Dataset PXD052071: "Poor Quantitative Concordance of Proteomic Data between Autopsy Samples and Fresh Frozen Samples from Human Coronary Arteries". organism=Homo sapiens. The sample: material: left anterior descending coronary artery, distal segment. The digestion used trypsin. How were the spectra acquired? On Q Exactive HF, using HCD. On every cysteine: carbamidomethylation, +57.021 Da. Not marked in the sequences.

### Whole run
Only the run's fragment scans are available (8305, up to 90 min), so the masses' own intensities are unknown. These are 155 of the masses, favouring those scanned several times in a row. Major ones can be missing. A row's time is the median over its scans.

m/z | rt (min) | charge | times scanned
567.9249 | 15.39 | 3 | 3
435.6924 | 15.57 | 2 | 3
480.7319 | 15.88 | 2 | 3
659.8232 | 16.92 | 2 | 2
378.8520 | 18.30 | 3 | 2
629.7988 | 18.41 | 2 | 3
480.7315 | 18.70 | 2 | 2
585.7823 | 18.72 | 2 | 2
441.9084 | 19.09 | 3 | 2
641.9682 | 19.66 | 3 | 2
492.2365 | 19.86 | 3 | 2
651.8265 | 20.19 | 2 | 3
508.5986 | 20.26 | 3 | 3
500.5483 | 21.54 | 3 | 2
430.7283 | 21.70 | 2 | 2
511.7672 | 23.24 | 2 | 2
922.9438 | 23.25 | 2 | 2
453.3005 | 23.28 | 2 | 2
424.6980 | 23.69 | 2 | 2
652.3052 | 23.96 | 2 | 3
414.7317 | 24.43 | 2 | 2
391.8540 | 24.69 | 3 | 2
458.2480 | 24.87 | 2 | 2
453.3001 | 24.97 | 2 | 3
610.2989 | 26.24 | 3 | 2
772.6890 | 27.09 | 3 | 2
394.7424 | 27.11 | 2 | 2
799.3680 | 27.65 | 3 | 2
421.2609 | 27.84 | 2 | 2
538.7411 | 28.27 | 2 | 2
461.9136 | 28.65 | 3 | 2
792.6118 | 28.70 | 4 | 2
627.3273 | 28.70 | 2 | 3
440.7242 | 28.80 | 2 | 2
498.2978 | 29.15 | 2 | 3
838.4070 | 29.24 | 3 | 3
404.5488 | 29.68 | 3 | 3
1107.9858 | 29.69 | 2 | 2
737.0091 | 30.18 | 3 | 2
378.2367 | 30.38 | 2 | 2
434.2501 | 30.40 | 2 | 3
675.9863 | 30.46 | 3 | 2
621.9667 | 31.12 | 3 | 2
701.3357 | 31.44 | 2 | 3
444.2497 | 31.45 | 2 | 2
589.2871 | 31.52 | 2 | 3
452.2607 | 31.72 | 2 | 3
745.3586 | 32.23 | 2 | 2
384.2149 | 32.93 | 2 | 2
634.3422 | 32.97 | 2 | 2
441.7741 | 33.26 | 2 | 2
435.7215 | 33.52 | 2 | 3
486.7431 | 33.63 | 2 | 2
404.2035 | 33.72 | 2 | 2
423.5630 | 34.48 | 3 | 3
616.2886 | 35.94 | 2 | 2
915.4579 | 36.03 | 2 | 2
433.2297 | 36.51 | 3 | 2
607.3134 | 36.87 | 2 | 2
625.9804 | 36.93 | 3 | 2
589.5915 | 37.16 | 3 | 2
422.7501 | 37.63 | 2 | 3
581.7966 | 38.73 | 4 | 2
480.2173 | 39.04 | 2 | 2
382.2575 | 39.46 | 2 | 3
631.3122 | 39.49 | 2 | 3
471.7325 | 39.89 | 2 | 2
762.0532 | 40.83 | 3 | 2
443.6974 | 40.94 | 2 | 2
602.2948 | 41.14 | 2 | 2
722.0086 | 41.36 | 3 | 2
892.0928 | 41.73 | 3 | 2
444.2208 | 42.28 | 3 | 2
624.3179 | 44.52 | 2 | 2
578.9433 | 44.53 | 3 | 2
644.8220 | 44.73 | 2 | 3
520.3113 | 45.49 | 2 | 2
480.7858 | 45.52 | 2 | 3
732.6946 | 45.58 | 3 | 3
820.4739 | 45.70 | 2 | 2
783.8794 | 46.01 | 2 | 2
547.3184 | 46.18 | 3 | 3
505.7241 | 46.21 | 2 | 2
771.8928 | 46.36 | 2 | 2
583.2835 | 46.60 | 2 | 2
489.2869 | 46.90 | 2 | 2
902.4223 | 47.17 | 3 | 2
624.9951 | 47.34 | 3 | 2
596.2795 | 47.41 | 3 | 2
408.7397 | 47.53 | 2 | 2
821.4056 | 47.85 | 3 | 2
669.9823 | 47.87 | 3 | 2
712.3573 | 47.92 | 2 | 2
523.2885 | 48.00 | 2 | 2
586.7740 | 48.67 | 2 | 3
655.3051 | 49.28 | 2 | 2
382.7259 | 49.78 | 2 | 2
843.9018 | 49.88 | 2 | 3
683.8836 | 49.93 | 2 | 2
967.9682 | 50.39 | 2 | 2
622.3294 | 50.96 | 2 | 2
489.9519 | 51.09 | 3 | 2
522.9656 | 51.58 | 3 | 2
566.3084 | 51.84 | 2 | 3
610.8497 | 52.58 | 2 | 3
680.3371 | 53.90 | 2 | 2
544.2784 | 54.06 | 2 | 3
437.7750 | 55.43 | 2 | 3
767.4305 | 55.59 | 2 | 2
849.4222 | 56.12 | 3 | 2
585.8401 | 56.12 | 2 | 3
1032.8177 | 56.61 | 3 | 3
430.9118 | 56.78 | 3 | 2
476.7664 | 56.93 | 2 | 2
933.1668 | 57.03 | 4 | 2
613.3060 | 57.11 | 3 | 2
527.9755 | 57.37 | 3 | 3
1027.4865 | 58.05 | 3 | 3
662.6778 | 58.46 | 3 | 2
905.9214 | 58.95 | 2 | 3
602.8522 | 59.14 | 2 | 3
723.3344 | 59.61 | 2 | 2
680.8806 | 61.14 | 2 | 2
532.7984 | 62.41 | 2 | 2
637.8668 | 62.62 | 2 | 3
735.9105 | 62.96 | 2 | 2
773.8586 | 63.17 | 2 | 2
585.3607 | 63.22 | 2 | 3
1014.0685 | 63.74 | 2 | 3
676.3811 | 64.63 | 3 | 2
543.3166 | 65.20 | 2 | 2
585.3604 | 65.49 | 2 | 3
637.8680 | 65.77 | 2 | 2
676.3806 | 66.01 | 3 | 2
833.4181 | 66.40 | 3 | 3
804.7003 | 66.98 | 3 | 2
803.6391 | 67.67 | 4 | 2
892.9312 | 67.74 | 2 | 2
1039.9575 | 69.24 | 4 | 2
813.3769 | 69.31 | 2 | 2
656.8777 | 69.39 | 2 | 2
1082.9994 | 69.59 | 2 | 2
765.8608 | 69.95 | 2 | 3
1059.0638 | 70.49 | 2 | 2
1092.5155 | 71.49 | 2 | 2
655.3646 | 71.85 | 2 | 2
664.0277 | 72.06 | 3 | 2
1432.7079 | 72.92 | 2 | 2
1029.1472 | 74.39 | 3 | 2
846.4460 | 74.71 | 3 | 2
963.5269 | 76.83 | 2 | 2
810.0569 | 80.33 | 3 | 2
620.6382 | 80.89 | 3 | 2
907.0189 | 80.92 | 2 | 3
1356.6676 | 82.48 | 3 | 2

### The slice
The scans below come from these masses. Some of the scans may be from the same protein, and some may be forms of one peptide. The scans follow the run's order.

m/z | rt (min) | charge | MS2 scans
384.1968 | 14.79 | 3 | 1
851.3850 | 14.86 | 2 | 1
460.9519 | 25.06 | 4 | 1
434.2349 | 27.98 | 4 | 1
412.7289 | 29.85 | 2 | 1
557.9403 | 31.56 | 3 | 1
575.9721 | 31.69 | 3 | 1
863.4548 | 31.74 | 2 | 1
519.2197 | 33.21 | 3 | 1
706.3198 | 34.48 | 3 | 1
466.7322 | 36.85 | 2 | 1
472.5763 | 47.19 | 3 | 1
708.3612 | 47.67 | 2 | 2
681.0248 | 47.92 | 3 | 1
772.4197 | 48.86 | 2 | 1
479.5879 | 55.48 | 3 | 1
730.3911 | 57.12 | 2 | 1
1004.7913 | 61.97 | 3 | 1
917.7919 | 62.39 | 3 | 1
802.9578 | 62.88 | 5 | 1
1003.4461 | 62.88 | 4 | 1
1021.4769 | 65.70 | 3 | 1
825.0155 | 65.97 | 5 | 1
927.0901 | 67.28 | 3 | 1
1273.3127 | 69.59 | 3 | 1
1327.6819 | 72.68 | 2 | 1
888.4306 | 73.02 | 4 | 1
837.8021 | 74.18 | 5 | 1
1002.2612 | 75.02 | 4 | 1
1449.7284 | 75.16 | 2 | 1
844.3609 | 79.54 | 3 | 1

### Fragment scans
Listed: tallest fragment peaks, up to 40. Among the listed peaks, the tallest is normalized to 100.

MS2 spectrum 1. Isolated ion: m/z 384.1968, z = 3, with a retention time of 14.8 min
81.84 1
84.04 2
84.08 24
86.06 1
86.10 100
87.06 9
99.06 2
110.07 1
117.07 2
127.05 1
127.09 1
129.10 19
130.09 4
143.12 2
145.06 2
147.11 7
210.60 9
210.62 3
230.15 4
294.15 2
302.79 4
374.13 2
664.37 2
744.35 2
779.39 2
Peptide candidates:
1. LGSNDKEIM(ox)K (very strong, 99%)
Source protein: Tubulointerstitial nephritis antigen-like (TINAGL1, Q9GZM7)
Fragment annotation:
- 147.11: y1 +K
- 294.15: y2 +M(ox)
- 664.37: y5 +KEI
- 779.39: y6 +D
- 744.35: b7
- 129.10: y1-H2O
- 130.09: y1-NH3
- 143.12: a2
- 230.15: a3
- 117.07: GS-CO internal
- 127.05: GS-H2O internal
- 145.06: GS internal
- 374.13: GSND internal
- 84.04: imm E-H2O
- 84.08: imm K-NH3
- 86.10: imm L/I
- 87.06: imm N

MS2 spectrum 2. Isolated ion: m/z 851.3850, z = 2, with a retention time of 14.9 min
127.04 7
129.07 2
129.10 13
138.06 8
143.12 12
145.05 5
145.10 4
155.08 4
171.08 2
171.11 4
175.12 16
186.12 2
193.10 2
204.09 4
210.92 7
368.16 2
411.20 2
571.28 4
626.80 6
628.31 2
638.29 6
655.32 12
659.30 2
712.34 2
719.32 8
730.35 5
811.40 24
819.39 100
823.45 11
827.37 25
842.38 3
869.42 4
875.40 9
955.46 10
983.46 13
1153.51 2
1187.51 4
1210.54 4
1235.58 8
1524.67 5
Peptide candidates: none found

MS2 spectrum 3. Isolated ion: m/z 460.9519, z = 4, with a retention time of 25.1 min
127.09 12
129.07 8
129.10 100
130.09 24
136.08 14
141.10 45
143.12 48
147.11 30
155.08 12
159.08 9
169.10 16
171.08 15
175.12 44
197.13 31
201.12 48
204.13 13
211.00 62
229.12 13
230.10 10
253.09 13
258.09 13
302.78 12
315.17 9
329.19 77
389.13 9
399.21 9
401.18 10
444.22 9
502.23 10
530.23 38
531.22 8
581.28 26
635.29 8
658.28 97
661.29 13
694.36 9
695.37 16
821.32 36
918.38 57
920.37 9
Peptide candidates:
1. ERDEAGPAPPCMMHSR (very strong, 99%)
Source protein: Tubulointerstitial nephritis antigen-like (TINAGL1, Q9GZM7)
Fragment annotation:
- 175.12: y1 +R
- 399.21: y3 +HS
- 661.29: y5 +MM
- 821.32: y6 +C
- 918.38: y7 +P
- 401.18: b3 +ERD
- 530.23: b4 +E
- 658.28: b6 +AG
- 502.23: b10-NH3 2+

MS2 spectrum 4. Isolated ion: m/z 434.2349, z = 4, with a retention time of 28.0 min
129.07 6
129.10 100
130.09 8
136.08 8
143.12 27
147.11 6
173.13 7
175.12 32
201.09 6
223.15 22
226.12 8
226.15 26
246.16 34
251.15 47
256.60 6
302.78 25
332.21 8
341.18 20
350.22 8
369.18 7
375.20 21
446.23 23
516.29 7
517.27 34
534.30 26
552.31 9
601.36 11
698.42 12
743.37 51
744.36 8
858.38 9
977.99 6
Peptide candidates:
1. HLVTTVPKDPEAAEAR (very strong, 99%)
Source protein: Versican core protein (VCAN, P13611)
Fragment annotation:
- 175.12: y1 +R
- 246.16: y2 +A
- 375.20: y3 +E
- 446.23: y4 +A
- 517.27: y5 +A
- 743.37: y7 +PE
- 858.38: y8 +D
- 251.15: b2 +HL
- 350.22: b3 +V
- 552.31: b5 +TT
- 332.21: b3-H2O
- 534.30: b5-H2O
- 223.15: a2
- 201.09: EA internal
- 226.15: PK internal
- 341.18: PKD internal
- 369.18: PEAA internal

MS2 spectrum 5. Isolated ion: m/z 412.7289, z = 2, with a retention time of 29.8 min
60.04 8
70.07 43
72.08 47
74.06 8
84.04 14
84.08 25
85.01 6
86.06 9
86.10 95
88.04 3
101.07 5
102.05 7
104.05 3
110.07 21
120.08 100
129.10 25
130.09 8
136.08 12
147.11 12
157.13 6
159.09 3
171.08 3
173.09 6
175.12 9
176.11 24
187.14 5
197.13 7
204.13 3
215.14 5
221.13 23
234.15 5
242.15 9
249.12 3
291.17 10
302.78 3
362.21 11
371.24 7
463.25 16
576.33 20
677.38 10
Peptide candidates:
1. FTITAGSK (very strong, 99%)
Source protein: Fatty acid-binding protein, liver (FABP1, P07148)
Fragment annotation:
- 147.11: y1 +K
- 234.15: y2 +S
- 291.17: y3 +G
- 576.33: y6 +ITA
- 677.38: y7 +T
- 249.12: b2 +FT
- 362.21: b3 +I
- 463.25: b4 +T
- 129.10: y1-H2O
- 130.09: y1-NH3
- 173.09: y4-NH3 2+
- 221.13: a2
- 187.14: TI-CO internal
- 197.13: TI-H2O internal
- 215.14: TI internal
- 60.04: imm S
- 74.06: imm T
- 84.08: imm K-NH3
- 86.10: imm L/I
- 120.08: imm F

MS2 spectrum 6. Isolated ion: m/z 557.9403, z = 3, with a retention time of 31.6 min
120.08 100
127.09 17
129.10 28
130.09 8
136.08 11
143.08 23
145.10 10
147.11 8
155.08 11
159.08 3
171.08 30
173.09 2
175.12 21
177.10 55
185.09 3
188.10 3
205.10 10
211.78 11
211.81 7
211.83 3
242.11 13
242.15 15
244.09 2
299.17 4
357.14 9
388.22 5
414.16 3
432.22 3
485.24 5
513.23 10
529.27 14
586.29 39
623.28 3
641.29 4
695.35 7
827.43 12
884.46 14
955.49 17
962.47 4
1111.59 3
Peptide candidates: not identified

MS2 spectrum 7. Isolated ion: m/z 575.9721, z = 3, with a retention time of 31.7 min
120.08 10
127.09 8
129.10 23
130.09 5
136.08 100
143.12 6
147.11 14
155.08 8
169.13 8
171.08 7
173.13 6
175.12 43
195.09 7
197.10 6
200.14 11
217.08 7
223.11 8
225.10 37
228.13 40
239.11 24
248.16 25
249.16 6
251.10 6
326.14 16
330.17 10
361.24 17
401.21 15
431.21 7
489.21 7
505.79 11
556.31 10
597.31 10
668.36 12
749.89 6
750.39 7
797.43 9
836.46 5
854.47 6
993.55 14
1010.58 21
Peptide candidates:
1. GGIYSHTPVSLGRPER (strong, 90%)
Source protein: Tubulointerstitial nephritis antigen-like (TINAGL1, Q9GZM7)
Fragment annotation:
- 175.12: y1 +R
- 401.21: y3 +PE
- 1010.58: y9
- 505.79: y9 2+
- 556.31: y10 2+ +T
- 668.36: y12 2+ +SH
- 749.89: y13 2+ +Y
- 228.13: b3 +GGI
- 597.31: y5-NH3
- 797.43: y7-NH3
- 993.55: y9-NH3
- 200.14: a3
- 197.10: SH-CO internal
- 223.11: YS-CO internal
- 225.10: SH internal
- 239.11: HT internal
- 251.10: YS internal
- 326.14: SHT internal
- 489.21: YSHT internal
- 136.08: imm Y
- 750.39: y13 2+ isotope

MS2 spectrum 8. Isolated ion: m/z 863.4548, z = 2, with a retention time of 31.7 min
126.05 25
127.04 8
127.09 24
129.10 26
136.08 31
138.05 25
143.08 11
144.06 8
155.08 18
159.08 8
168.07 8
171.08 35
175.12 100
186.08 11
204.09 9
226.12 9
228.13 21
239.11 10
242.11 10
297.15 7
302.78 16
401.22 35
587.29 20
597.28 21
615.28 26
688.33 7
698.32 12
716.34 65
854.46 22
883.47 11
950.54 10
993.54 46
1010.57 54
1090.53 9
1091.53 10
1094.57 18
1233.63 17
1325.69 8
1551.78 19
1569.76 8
Same neutral mass as scan 7, in a different charge state and at about the same time. Recurring here: that scan's b3, y1, y3 and y9.
Peptide candidates:
1. GGIYSHTPVSLGRPER (strong, 90%)
Source protein: Tubulointerstitial nephritis antigen-like (TINAGL1, Q9GZM7)
Fragment annotation:
- 175.12: y1 +R
- 401.22: y3 +PE
- 1010.57: y9
- 228.13: b3 +GGI
- 615.28: b6 +YSH
- 716.34: b7 +T
- 1325.69: b13
- 1551.78: b15 +PE
- 993.54: y9-NH3
- 597.28: b6-H2O
- 698.32: b7-H2O
- 1094.57: b11-H2O
- 587.29: a6
- 688.33: a7
- 854.46: p-H2O 2+
- 239.11: HT internal
- 136.08: imm Y

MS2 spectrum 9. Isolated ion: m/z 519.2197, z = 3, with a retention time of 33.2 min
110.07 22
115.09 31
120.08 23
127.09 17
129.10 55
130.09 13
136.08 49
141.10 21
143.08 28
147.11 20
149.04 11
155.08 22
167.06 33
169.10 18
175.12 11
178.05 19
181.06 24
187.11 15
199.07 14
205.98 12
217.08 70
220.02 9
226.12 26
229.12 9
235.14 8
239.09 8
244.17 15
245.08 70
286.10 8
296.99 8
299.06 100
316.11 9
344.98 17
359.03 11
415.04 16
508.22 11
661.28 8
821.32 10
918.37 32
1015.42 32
Relative to scan 3, this peptide measures about 285.14 Da lighter. Shared peaks include that scan's y1, y5, y6 and y7.
Peptide candidates:
1. DEAGPAPPCMMHSR (very strong, 99%)
Source protein: Tubulointerstitial nephritis antigen-like (TINAGL1, Q9GZM7)
Fragment annotation:
- 175.12: y1 +R
- 661.28: y5
- 821.32: y6 +C
- 918.37: y7 +P
- 1015.42: y8 +P
- 508.22: y8 2+
- 245.08: b2 +DE
- 316.11: b3 +A
- 217.08: a2
- 226.12: AGP internal
- 110.07: imm H

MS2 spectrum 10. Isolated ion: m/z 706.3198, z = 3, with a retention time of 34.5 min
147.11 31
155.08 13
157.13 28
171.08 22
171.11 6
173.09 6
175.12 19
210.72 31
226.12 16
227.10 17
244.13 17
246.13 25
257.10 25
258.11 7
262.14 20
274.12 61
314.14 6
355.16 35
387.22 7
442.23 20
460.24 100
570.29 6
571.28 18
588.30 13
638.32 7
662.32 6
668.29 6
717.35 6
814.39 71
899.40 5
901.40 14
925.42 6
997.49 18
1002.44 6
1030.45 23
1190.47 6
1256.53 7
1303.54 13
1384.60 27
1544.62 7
Peptide candidates:
1. LCMVRPCEQEPEQPTDK (very strong, 99%)
Source protein: CCN family member 3 (CCN3, P48745)
Fragment annotation:
- 147.11: y1 +K
- 262.14: y2 +D
- 460.24: y4 +PT
- 588.30: y5 +Q
- 717.35: y6 +E
- 814.39: y7 +P
- 1002.44: y16 2+
- 274.12: b2 +LC
- 1303.54: b10
- 244.13: y2-H2O
- 173.09: y3-H2O 2+
- 442.23: y4-H2O
- 570.29: y5-H2O
- 571.28: y5-NH3
- 925.42: y8-H2O
- 899.40: b7-H2O
- 246.13: a2
- 226.12: QP internal
- 227.10: EP internal
- 258.11: EQ internal
- 314.14: PTD internal
- 355.16: QEP internal
- 387.22: MVR internal
- 668.29: PEQPTD internal

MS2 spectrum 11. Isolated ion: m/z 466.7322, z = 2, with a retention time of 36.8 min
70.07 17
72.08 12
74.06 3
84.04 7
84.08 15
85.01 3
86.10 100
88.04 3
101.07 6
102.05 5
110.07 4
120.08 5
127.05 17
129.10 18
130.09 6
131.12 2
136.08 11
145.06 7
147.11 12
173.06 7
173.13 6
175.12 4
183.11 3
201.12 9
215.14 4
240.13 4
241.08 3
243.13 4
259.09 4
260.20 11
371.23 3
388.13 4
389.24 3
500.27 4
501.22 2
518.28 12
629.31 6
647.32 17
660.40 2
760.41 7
Peptide candidates:
1. ADVEEEIK (very strong, 99%)
Source protein: Rab GTPase-binding effector protein 1 (RABEP1, Q15276)
Fragment annotation:
- 147.11: y1 +K
- 260.20: y2 +I
- 389.24: y3 +E
- 518.28: y4 +E
- 647.32: y5 +E
- 129.10: y1-H2O
- 130.09: y1-NH3
- 371.23: y3-H2O
- 500.27: y4-H2O
- 629.31: y5-H2O
- 215.14: EI-CO internal
- 241.08: EE-H2O internal
- 243.13: EI internal
- 259.09: EE internal
- 388.13: EEE internal
- 501.22: EEEI internal
- 72.08: imm V
- 84.04: imm E-H2O
- 84.08: imm K-NH3
- 86.10: imm L/I
- 88.04: imm D
- 102.05: imm E

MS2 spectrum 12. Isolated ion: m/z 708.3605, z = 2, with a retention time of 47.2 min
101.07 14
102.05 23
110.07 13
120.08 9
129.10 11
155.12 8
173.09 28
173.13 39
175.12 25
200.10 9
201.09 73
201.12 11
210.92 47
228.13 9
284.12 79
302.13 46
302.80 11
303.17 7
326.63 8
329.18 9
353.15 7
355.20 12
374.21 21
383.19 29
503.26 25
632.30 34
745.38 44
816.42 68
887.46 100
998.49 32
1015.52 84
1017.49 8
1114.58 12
Peptide candidates:
1. AETVQAALEEAQR (very strong, 99%)
Source protein: Laminin subunit beta-2 (LAMB2, P55268)
Fragment annotation:
- 175.12: y1 +R
- 303.17: y2 +Q
- 374.21: y3 +A
- 503.26: y4 +E
- 632.30: y5 +E
- 745.38: y6 +L
- 816.42: y7 +A
- 887.46: y8 +A
- 1015.52: y9 +Q
- 1114.58: y10 +V
- 201.09: b2 +AE
- 302.13: b3 +T
- 998.49: y9-NH3
- 284.12: b3-H2O
- 383.19: b4-H2O
- 173.09: a2
- 173.13: TV-CO internal
- 200.10: QA internal
- 201.12: TV internal
- 228.13: VQ internal
- 329.18: TVQ internal
- 101.07: imm Q
- 102.05: imm E

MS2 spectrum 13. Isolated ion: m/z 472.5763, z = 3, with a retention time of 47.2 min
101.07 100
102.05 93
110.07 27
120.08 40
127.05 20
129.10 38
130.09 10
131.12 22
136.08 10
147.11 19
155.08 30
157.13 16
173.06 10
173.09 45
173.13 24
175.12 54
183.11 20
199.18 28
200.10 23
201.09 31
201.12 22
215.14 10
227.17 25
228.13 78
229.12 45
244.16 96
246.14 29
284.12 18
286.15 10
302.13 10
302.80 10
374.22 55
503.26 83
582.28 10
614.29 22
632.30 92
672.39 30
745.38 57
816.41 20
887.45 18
Same neutral mass as scan 12, at another charge and at about the same time. Shared peaks include scan 12's b3, y1, y3, y4, y5, y6, y7 and y8.
Peptide candidates:
1. AETVQAALEEAQR (very strong, 99%)
Source protein: Laminin subunit beta-2 (LAMB2, P55268)
Fragment annotation:
- 175.12: y1 +R
- 374.22: y3 +AQ
- 503.26: y4 +E
- 632.30: y5 +E
- 745.38: y6 +L
- 816.41: y7 +A
- 887.45: y8 +A
- 201.09: b2 +AE
- 302.13: b3 +T
- 286.15: y2-NH3
- 614.29: y5-H2O
- 284.12: b3-H2O
- 582.28: b6-H2O
- 173.09: a2
- 101.07: imm Q
- 102.05: imm E

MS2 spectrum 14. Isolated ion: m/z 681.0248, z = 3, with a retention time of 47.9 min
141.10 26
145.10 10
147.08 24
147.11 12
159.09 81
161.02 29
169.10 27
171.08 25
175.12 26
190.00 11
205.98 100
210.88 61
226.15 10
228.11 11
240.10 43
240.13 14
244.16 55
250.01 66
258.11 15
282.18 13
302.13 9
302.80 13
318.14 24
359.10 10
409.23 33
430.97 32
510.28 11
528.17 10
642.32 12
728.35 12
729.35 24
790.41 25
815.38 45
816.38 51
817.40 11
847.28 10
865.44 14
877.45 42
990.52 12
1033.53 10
Peptide candidates:
1. EQTAEKPVPALSSTAWTPK (strong, 90%)
Source protein: Versican core protein (VCAN, P13611)
Fragment annotation:
- 147.11: y1 +K
- 244.16: y2 +P
- 790.41: y7
- 877.45: y8 +S
- 990.52: y9 +L
- 258.11: b2 +EQ
- 226.15: y2-H2O
- 240.10: b2-H2O
- 865.44: b8-H2O
- 1033.53: b10-H2O
- 282.18: PAL internal
- 302.13: TAE internal
- 159.09: imm W

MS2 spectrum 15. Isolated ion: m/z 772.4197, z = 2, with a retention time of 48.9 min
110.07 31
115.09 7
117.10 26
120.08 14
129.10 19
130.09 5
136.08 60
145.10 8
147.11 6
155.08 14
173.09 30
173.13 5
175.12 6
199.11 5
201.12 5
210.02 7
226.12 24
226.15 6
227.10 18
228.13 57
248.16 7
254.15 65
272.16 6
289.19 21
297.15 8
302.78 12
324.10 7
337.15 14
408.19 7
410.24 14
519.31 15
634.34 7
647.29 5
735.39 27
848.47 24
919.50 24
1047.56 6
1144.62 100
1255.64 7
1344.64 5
Peptide candidates:
1. ATVQPQAITDSLATK (very strong, 99%)
Source protein: Versican core protein (VCAN, P13611)
Fragment annotation:
- 147.11: y1 +K
- 248.16: y2 +T
- 519.31: y5 +SLA
- 634.34: y6 +D
- 735.39: y7 +T
- 848.47: y8 +I
- 919.50: y9 +A
- 1047.56: y10 +Q
- 1144.62: y11 +P
- 173.09: b2 +AT
- 272.16: b3 +V
- 129.10: y1-H2O
- 130.09: y1-NH3
- 1255.64: y12-NH3
- 155.08: b2-H2O
- 254.15: b3-H2O
- 145.10: a2
- 173.13: TV-CO internal
- 201.12: TV internal
- 226.12: QP internal
- 228.13: VQ internal
- 297.15: PQA internal
- 410.24: PQAI internal

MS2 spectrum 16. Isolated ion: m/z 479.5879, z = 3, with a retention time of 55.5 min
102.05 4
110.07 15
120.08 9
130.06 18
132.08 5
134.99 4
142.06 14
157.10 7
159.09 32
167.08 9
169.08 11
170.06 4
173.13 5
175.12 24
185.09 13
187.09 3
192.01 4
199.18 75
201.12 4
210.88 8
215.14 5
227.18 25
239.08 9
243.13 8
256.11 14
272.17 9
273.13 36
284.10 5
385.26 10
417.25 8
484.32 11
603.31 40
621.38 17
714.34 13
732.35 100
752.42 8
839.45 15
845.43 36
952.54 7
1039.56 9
Peptide candidates:
1. NWPSLSMHVLPR (very strong, 99%)
Source protein: Laminin subunit alpha-5 (LAMA5, O15230)
Fragment annotation:
- 175.12: y1 +R
- 272.17: y2 +P
- 385.26: y3 +L
- 484.32: y4 +V
- 621.38: y5 +H
- 752.42: y6 +M
- 839.45: y7 +S
- 952.54: y8 +L
- 1039.56: y9 +S
- 284.10: b2-NH3
- 273.13: a2
- 110.07: imm H
- 159.09: imm W

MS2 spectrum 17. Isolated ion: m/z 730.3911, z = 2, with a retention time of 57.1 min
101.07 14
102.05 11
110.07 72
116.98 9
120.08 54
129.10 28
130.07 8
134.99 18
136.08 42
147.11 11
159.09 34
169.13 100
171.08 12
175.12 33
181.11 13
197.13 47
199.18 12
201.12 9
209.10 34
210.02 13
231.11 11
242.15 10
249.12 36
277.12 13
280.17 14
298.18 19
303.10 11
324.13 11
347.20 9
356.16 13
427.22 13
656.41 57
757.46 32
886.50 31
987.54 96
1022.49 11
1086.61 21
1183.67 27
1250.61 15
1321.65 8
Peptide candidates:
1. EFPVTETPLVTAR (very strong, 99%)
Source protein: Versican core protein (VCAN, P13611)
Fragment annotation:
- 175.12: y1 +R
- 347.20: y3 +TA
- 656.41: y6 +PLV
- 757.46: y7 +T
- 886.50: y8 +E
- 987.54: y9 +T
- 1086.61: y10 +V
- 1183.67: y11 +P
- 277.12: b2 +EF
- 356.16: b3-H2O
- 102.05: a1
- 249.12: a2
- 169.13: PV-CO internal
- 197.13: PV internal
- 201.12: VT internal
- 280.17: PVT-H2O internal
- 298.18: PVT internal
- 120.08: imm F

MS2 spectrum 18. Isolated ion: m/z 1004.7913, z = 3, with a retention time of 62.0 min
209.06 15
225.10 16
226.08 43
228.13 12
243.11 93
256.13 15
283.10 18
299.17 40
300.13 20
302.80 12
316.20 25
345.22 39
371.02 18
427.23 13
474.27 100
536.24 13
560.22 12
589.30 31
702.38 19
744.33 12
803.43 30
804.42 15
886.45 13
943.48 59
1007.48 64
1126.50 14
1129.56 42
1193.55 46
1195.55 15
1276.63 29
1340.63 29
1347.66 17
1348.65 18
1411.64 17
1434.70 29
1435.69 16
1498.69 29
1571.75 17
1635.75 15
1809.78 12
Peptide candidates:
1. AINQGNYGWQAGN(deam)HSAFWGM(ox)TLDEGIR at M+2 (weak, 40%)
2. AINQGN(deam)YGWQAGNHSAFWGM(ox)TLDEGIR at M+2 (very weak, 30%)
3. AINQGNYGWQ(deam)AGNHSAFWGM(ox)TLDEGIR at M+2 (very weak, 15%)
4. AINQGNYGWQAGNHSAFWGM(ox)TLDEGIR at M+3 (very weak, 5%)
Source protein: Tubulointerstitial nephritis antigen-like (TINAGL1, Q9GZM7)
Fragment annotation (top candidate):
- 345.22: y3 +GIR
- 474.27: y4 +E
- 589.30: y5 +D
- 702.38: y6 +L
- 1007.48: y9 +GM(ox)T
- 1193.55: y10 +W
- 1340.63: y11 +F
- 1498.69: y13 +SA
- 1635.75: y14 +H
- 299.17: b3 +AIN
- 427.23: b4 +Q
- 943.48: y9-CH4SO
- 1129.56: y10-CH4SO
- 1276.63: y11-CH4SO
- 1347.66: y12-CH4SO
- 1434.70: y13-CH4SO
- 1571.75: y14-CH4SO
- 744.33: b7-NH3
- 225.10: HS internal
- 228.13: IN internal
- 243.11: NQ internal
- 300.13: NQG internal

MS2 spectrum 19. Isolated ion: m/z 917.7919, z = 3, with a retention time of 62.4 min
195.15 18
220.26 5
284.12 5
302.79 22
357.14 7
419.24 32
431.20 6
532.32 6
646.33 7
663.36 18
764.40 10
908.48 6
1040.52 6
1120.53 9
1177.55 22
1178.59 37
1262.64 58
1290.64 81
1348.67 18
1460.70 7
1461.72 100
Peptide candidates:
1. GP(ox)P(ox)GRPGLP(ox)GADGLP(ox)GP(ox)P(ox)GTMLMLPFR (very weak, 15%)
2. GPP(ox)GRP(ox)GLP(ox)GADGLP(ox)GP(ox)PGTM(ox)LMLPFR (very weak, 15%)
Source protein: Collagen alpha-1(V) chain (COL5A1, P20908) (or a close relative), if the peptide is right
Fragment annotation (top candidate):
- 419.24: y3 +PFR
- 532.32: y4 +L
- 663.36: y5 +M
- 1178.59: y10
- 646.33: y11 2+ +P(ox)
- 1348.67: y12 +G
- 1461.72: y13 +P(ox)
- 284.12: b3 +GP(ox)P(ox)
- 764.40: b8
- 1120.53: b12
- 1177.55: b13 +G
- 1290.64: b14 +L
- 1460.70: b16 +P(ox)G
- 1262.64: a14
- 357.14: P(ox)GAD internal

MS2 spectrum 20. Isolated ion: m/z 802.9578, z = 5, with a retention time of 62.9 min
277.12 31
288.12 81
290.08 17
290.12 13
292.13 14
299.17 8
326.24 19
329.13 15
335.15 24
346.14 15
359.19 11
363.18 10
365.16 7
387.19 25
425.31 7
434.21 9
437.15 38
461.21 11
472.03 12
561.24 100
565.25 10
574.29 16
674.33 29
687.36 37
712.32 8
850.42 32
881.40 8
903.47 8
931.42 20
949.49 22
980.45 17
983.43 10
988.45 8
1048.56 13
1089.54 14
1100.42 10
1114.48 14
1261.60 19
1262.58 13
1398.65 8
Peptide candidates:
1. DTAVFECLPQHAMFGNDTITCTTHGN(deam)WTKLPECR at M+2 (strong, 90%)
Source protein: Beta-2-glycoprotein 1 (APOH, P02749)
Fragment annotation:
- 335.15: y2 +CR
- 561.24: y4 +PE
- 674.33: y5 +L
- 903.47: y7 +TK
- 1089.54: y8 +W
- 1261.60: y10 +GN(deam)
- 1398.65: y11 +H
- 931.42: y15 2+
- 288.12: b3 +DTA
- 387.19: b4 +V
- 359.19: a4
- 277.12: FE internal
- 290.08: EC internal
- 434.21: PQHA internal
- 437.15: FEC internal
- 565.25: PQHAM internal
- 712.32: PQHAMF internal

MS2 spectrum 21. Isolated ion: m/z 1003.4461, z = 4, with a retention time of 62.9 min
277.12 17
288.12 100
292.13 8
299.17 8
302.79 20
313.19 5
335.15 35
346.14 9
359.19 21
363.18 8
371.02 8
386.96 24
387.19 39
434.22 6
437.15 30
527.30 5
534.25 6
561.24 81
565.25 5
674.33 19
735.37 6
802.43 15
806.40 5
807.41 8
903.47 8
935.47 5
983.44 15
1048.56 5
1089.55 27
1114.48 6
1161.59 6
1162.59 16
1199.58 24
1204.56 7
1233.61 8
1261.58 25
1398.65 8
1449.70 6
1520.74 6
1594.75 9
Peptide candidates:
1. DTAVFECLPQHAMFGNDTITCTTHGN(deam)WTKLPECR at M+2 (strong, 90%)
Source protein: Beta-2-glycoprotein 1 (APOH, P02749)
Fragment annotation:
- 335.15: y2 +CR
- 561.24: y4 +PE
- 674.33: y5 +L
- 802.43: y6 +K
- 903.47: y7 +T
- 1089.55: y8 +W
- 1204.56: y9 +N(deam)
- 1261.58: y10 +G
- 1398.65: y11 +H
- 288.12: b3 +DTA
- 387.19: b4 +V
- 534.25: b5 +F
- 359.19: a4
- 277.12: FE internal
- 363.18: PQH internal
- 437.15: FEC internal

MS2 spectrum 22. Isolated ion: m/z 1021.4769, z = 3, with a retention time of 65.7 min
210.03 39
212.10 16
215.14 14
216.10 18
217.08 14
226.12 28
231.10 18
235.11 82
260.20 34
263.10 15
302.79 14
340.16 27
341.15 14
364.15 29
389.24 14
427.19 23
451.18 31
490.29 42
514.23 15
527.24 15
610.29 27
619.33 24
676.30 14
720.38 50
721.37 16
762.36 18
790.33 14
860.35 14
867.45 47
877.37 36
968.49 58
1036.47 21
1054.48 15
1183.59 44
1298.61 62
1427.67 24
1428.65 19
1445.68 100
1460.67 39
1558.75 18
Peptide candidates:
1. SFESPQNSPATEQTIFDSQTFTETELK (very strong, 99%)
Source protein: Versican core protein (VCAN, P13611)
Fragment annotation:
- 260.20: y2 +LK
- 389.24: y3 +E
- 490.29: y4 +T
- 619.33: y5 +E
- 720.38: y6 +T
- 867.45: y7 +F
- 968.49: y8 +T
- 1183.59: y10 +SQ
- 1298.61: y11 +D
- 1445.68: y12 +F
- 1558.75: y13 +I
- 235.11: b2 +SF
- 364.15: b3 +E
- 451.18: b4 +S
- 676.30: b6 +PQ
- 790.33: b7 +N
- 877.37: b8 +S
- 1427.67: y12-H2O
- 1428.65: y12-NH3
- 860.35: b8-NH3
- 215.14: TI internal
- 216.10: SQ internal
- 217.08: ES internal
- 226.12: PQ internal
- 231.10: TE internal
- 263.10: FD internal
- 340.16: PQN internal
- 427.19: SPQN internal
- 527.24: PATEQ internal

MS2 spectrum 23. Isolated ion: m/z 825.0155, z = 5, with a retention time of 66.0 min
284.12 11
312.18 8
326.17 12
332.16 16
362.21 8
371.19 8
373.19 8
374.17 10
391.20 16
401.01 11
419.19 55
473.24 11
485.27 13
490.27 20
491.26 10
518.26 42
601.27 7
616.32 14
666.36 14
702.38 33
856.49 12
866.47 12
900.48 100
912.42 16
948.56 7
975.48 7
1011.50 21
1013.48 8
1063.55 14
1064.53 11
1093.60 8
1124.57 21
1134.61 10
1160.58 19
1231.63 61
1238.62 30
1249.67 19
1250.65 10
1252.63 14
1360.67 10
Peptide candidates:
1. GDVFVPMESRPDVVLQGNQMSITFLEPAYPTPGHVHR (weak, 60%)
Source protein: Laminin subunit alpha-5 (LAMA5, O15230), if the peptide is right
Fragment annotation:
- 312.18: y2 +HR
- 702.38: y6
- 900.48: y8 +PT
- 1063.55: y9 +Y
- 1231.63: y11 +PA
- 616.32: y11 2+
- 1360.67: y12 +E
- 419.19: b4
- 518.26: b5 +V
- 391.20: a4
- 490.27: a5
- 332.16: PAY internal
- 362.21: ITF internal

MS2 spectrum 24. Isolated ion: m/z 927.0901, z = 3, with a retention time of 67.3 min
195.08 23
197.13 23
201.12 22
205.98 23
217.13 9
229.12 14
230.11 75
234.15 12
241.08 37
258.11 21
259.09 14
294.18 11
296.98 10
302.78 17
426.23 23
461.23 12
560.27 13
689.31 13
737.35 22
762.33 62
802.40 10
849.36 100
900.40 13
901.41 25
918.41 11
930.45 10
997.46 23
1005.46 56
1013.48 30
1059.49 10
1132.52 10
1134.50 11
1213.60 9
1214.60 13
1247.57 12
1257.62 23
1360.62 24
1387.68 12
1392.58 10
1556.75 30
Peptide candidates:
1. TQPVTFDEIQEVEEEGVSPMEEEK (strong, 90%)
Source protein: Uncharacterized protein C11orf96 (C11orf96, Q7Z7L8)
Fragment annotation:
- 762.33: y6
- 849.36: y7 +S
- 1005.46: y9 +GV
- 1134.50: y10 +E
- 1392.58: y12 +EE
- 230.11: b2 +TQ
- 426.23: b4 +PV
- 918.41: b8
- 1387.68: b12
- 900.40: b8-H2O
- 1013.48: b9-H2O
- 197.13: PV internal
- 201.12: VT internal
- 229.12: EV internal
- 241.08: EE-H2O internal
- 258.11: QE internal
- 259.09: EE internal
- 560.27: PVTFD internal
- 689.31: PVTFDE internal

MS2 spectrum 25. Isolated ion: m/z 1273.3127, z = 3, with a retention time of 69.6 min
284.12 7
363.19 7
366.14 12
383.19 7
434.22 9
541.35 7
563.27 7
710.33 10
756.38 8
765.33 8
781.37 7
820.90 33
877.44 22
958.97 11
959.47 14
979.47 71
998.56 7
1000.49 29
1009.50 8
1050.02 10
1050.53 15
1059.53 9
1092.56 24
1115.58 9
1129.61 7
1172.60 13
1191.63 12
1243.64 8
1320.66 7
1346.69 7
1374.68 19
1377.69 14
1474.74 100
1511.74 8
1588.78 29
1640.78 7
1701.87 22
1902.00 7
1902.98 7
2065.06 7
Peptide candidates:
1. LGTIRPSSSVMNMHEIYTVLNPGEVLPTAFEASEK (very strong, 99%)
Source protein: Tubulointerstitial nephritis antigen-like (TINAGL1, Q9GZM7)
Fragment annotation:
- 363.19: y3 +SEK
- 434.22: y4 +A
- 563.27: y5 +E
- 710.33: y6 +F
- 781.37: y7 +A
- 979.47: y9 +PT
- 1092.56: y10 +L
- 1191.63: y11 +V
- 1320.66: y12 +E
- 1377.69: y13 +G
- 1474.74: y14 +P
- 1588.78: y15 +N
- 1701.87: y16 +L
- 1902.00: y18 +TV
- 2065.06: y19 +Y
- 541.35: b5
- 998.56: b10
- 1129.61: b11 +M
- 1243.64: b12 +N
- 1374.68: b13 +M
- 1511.74: b14 +H
- 756.38: b14 2+
- 1640.78: b15 +E
- 820.90: b15 2+
- 877.44: b16 2+ +I
- 958.97: b17 2+ +Y
- 1009.50: b18 2+ +T
- 1115.58: b20 2+ +VL
- 1172.60: b21 2+ +N
- 1000.49: b18-H2O 2+
- 1050.02: b19-H2O 2+
- 1050.53: b19-NH3 2+
- 1346.69: a13
- 284.12: PGE internal
- 383.19: PGEV internal
- 959.47: b17 2+ isotope

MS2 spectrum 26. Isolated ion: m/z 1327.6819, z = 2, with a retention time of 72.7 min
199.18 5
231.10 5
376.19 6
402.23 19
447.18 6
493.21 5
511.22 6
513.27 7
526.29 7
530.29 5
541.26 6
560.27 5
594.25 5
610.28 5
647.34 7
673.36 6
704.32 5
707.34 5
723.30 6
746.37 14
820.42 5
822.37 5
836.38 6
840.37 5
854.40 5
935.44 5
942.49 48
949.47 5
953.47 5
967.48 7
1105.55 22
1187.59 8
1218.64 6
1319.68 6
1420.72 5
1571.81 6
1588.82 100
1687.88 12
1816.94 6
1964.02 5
Peptide candidates:
1. IITESFFEVPATTIYPVSEQPSAK (very strong, 99%)
Source protein: Versican core protein (VCAN, P13611)
Fragment annotation:
- 402.23: y4
- 530.29: y5 +Q
- 746.37: y7 +SE
- 942.49: y9 +PV
- 1105.55: y10 +Y
- 1218.64: y11 +I
- 1319.68: y12 +T
- 1588.82: y15 +PAT
- 1687.88: y16 +V
- 1816.94: y17 +E
- 967.48: b8
- 513.27: y5-NH3
- 526.29: b5-H2O
- 673.36: b6-H2O
- 820.42: b7-H2O
- 949.47: b8-H2O
- 199.18: a2
- 231.10: TE internal
- 376.19: FEV internal
- 511.22: ESFF internal
- 541.26: PVSEQ internal
- 647.34: PATTIY internal

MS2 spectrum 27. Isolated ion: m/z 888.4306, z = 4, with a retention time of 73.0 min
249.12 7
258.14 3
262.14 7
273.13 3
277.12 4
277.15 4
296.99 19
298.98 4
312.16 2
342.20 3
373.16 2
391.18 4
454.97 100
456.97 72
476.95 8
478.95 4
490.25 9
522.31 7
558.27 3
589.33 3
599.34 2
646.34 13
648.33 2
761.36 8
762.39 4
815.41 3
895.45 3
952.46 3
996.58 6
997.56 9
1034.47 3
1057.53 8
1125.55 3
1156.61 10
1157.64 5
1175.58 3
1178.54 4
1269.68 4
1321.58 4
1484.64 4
Peptide candidates:
1. LDISEIKEEVLQSTTGVSHYATDSWDGVVEDK (strong, 90%)
Source protein: Versican core protein (VCAN, P13611)
Fragment annotation:
- 262.14: y2 +DK
- 391.18: y3 +E
- 490.25: y4 +V
- 646.34: y6 +GV
- 761.36: y7 +D
- 1034.47: y9 +SW
- 1321.58: y12 +ATD
- 1484.64: y13 +Y
- 342.20: b3 +LDI
- 558.27: b5 +SE
- 1057.53: b9
- 1156.61: b10 +V
- 1269.68: b11 +L
- 258.14: TGV internal

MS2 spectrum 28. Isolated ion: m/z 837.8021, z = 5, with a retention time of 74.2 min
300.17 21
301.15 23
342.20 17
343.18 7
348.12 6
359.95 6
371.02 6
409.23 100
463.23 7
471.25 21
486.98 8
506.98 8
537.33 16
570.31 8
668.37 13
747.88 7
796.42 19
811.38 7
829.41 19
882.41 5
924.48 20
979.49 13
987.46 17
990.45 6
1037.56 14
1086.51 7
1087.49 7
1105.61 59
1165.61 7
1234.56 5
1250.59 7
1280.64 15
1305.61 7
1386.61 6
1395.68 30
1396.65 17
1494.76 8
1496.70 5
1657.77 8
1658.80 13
Peptide candidates:
1. TQAGFADGAPHYVAFYSN(deam)ATGVWLYVDDQLQQMKPHR at M+2 (moderate, 65%)
2. TQAGFADGAPHYVAFYSNATGVWLYVDDQLQQMKPHR at M+3 (very weak, 20%)
Source protein: Laminin subunit alpha-5 (LAMA5, O15230)
Fragment annotation (top candidate):
- 409.23: y3 +PHR
- 537.33: y4 +K
- 668.37: y5 +M
- 796.42: y6 +Q
- 924.48: y7 +Q
- 1037.56: y8 +L
- 1165.61: y9 +Q
- 1280.64: y10 +D
- 1395.68: y11 +D
- 1494.76: y12 +V
- 747.88: y12 2+
- 829.41: y13 2+ +Y
- 301.15: b3 +TQA
- 300.17: WL internal
- 343.18: GVW internal
- 463.23: WLY internal

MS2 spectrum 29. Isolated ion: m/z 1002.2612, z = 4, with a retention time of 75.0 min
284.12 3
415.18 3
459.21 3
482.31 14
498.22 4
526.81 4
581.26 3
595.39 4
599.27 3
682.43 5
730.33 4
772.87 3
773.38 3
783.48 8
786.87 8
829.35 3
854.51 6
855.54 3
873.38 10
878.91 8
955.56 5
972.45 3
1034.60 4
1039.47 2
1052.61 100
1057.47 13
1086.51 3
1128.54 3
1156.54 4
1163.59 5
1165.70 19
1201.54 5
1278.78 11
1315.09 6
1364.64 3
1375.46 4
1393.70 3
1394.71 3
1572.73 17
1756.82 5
Peptide candidates:
1. SQLDHMGFHFTTGIP(ox)APSTETELDVLLPTATSLPIPR (moderate, 65%)
2. SQLDHM(ox)GFHFTTGIPAPSTETELDVLLPTATSLPIPR (very weak, 25%)
Source protein: Versican core protein (VCAN, P13611)
Fragment annotation (top candidate):
- 482.31: y4
- 595.39: y5 +L
- 682.43: y6 +S
- 783.48: y7 +T
- 854.51: y8 +A
- 955.56: y9 +T
- 1052.61: y10 +P
- 526.81: y10 2+
- 1165.70: y11 +L
- 1278.78: y12 +L
- 581.26: b5
- 730.33: b13 2+
- 1572.73: b14 +I
- 786.87: b14 2+
- 1756.82: b16 +P(ox)A
- 878.91: b16 2+
- 1315.09: b24 2+
- 1364.64: b25 2+ +V
- 1034.60: y10-H2O
- 415.18: PSTE internal
- 459.21: TELD internal
- 599.27: P(ox)APSTE internal

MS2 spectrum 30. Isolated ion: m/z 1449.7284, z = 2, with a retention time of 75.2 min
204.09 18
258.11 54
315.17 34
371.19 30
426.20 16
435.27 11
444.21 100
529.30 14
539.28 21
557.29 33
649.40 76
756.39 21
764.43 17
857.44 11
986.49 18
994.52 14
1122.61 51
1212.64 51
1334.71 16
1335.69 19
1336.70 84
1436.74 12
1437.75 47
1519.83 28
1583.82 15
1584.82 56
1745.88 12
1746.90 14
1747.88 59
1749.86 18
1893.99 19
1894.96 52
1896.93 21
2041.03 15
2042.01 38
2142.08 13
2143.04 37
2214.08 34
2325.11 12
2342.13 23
Peptide candidates:
1. SVQEIQATFFYFTPN(deam)KTEDTIFLR at M+2 (strong, 90%)
Source protein: Alpha-1-acid glycoprotein 1 (ORM1, P02763) (or a close relative)
Fragment annotation:
- 435.27: y3 +FLR
- 649.40: y5 +TI
- 764.43: y6 +D
- 994.52: y8 +TE
- 1122.61: y9 +K
- 1745.88: y14
- 315.17: b3 +SVQ
- 444.21: b4 +E
- 557.29: b5 +I
- 756.39: b7 +QA
- 857.44: b8 +T
- 426.20: b4-H2O
- 539.28: b5-H2O
- 986.49: b9-H2O
- 529.30: a5
- 371.19: QEI internal

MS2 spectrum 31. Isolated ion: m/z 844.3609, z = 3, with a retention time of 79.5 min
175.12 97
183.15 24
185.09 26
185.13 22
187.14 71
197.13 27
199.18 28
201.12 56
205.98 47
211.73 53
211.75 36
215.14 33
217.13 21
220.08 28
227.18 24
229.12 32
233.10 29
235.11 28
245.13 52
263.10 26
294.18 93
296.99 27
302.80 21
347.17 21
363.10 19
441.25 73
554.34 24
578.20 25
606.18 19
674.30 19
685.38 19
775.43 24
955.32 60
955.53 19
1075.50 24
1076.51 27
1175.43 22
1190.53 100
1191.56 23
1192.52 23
Peptide candidates:
1. CSDGWSFDATTLDDN(deam)GTMLFFK at M+2 (strong, 85%)
Source protein: Hemopexin (HPX, P02790)
Fragment annotation:
- 294.18: y2 +FK
- 441.25: y3 +F
- 554.34: y4 +L
- 685.38: y5 +M
- 363.10: b3 +CSD
- 955.32: b8
- 220.08: a2

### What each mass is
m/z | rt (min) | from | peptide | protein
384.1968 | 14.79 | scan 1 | LGSNDKEIM(ox)K | TINAGL1
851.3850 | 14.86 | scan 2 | not assigned | -
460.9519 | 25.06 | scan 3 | ERDEAGPAPPCMMHSR | TINAGL1
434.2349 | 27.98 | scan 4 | HLVTTVPKDPEAAEAR | VCAN
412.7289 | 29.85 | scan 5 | FTITAGSK | FABP1
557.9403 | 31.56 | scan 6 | not assigned | -
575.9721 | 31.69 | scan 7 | GGIYSHTPVSLGRPER | TINAGL1
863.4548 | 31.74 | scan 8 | GGIYSHTPVSLGRPER | TINAGL1
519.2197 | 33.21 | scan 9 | DEAGPAPPCMMHSR | TINAGL1
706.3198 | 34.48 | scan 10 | LCMVRPCEQEPEQPTDK | CCN3
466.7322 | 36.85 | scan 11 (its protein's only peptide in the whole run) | ADVEEEIK | RABEP1 (rests on one peptide)
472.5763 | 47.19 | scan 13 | AETVQAALEEAQR | LAMB2
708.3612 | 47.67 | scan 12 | AETVQAALEEAQR | LAMB2
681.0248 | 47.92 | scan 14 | EQTAEKPVPALSSTAWTPK | VCAN
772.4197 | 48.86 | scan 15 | ATVQPQAITDSLATK | VCAN
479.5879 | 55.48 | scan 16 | NWPSLSMHVLPR | LAMA5
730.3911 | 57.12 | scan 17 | EFPVTETPLVTAR | VCAN
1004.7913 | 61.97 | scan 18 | AINQGNYGWQAGN(deam)HSAFWGM(ox)TLDEGIR at M+2 (uncertain) | TINAGL1
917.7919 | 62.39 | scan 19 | GP(ox)P(ox)GRPGLP(ox)GADGLP(ox)GP(ox)P(ox)GTMLMLPFR (only a guess) | COL5A1 (or a close relative), if the peptide is right
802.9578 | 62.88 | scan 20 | DTAVFECLPQHAMFGNDTITCTTHGN(deam)WTKLPECR at M+2 | APOH
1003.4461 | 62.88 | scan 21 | DTAVFECLPQHAMFGNDTITCTTHGN(deam)WTKLPECR at M+2 | APOH
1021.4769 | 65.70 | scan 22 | SFESPQNSPATEQTIFDSQTFTETELK | VCAN
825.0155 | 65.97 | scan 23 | GDVFVPMESRPDVVLQGNQMSITFLEPAYPTPGHVHR (uncertain) | LAMA5, if the peptide is right
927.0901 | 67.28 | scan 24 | TQPVTFDEIQEVEEEGVSPMEEEK | C11orf96
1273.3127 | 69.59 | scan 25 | LGTIRPSSSVMNMHEIYTVLNPGEVLPTAFEASEK | TINAGL1
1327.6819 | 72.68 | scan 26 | IITESFFEVPATTIYPVSEQPSAK | VCAN
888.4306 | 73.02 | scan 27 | LDISEIKEEVLQSTTGVSHYATDSWDGVVEDK | VCAN
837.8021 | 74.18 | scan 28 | TQAGFADGAPHYVAFYSN(deam)ATGVWLYVDDQLQQMKPHR at M+2 (uncertain) | LAMA5
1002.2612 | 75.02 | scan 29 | SQLDHMGFHFTTGIP(ox)APSTETELDVLLPTATSLPIPR (site uncertain) | VCAN
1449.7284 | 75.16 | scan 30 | SVQEIQATFFYFTPN(deam)KTEDTIFLR at M+2 | ORM1 (or a close relative)
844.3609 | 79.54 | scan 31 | CSDGWSFDATTLDDN(deam)GTMLFFK at M+2 | HPX

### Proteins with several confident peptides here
- Scans 1, 3, 7, 8, 9, 18 and 25: 6 peptides of Tubulointerstitial nephritis antigen-like (TINAGL1, Q9GZM7). These scans cover residues 149-175, 178-212, 299-314, 346-355 and 378-393 of its 467 residues.
- Scans 4, 14, 15, 17, 22, 26, 27 and 29: 8 peptides of Versican core protein (VCAN, P13611). These scans cover residues 408-422, 450-481, 512-524, 1039-1057, 1415-1430, 1676-1699, 2125-2151 and 2661-2697 of its 3396 residues.
- Scans 16 and 28: 2 peptides of Laminin subunit alpha-5 (LAMA5, O15230). These scans cover residues 3192-3228 and 3362-3373 of its 3695 residues. Scan 23 may belong here too.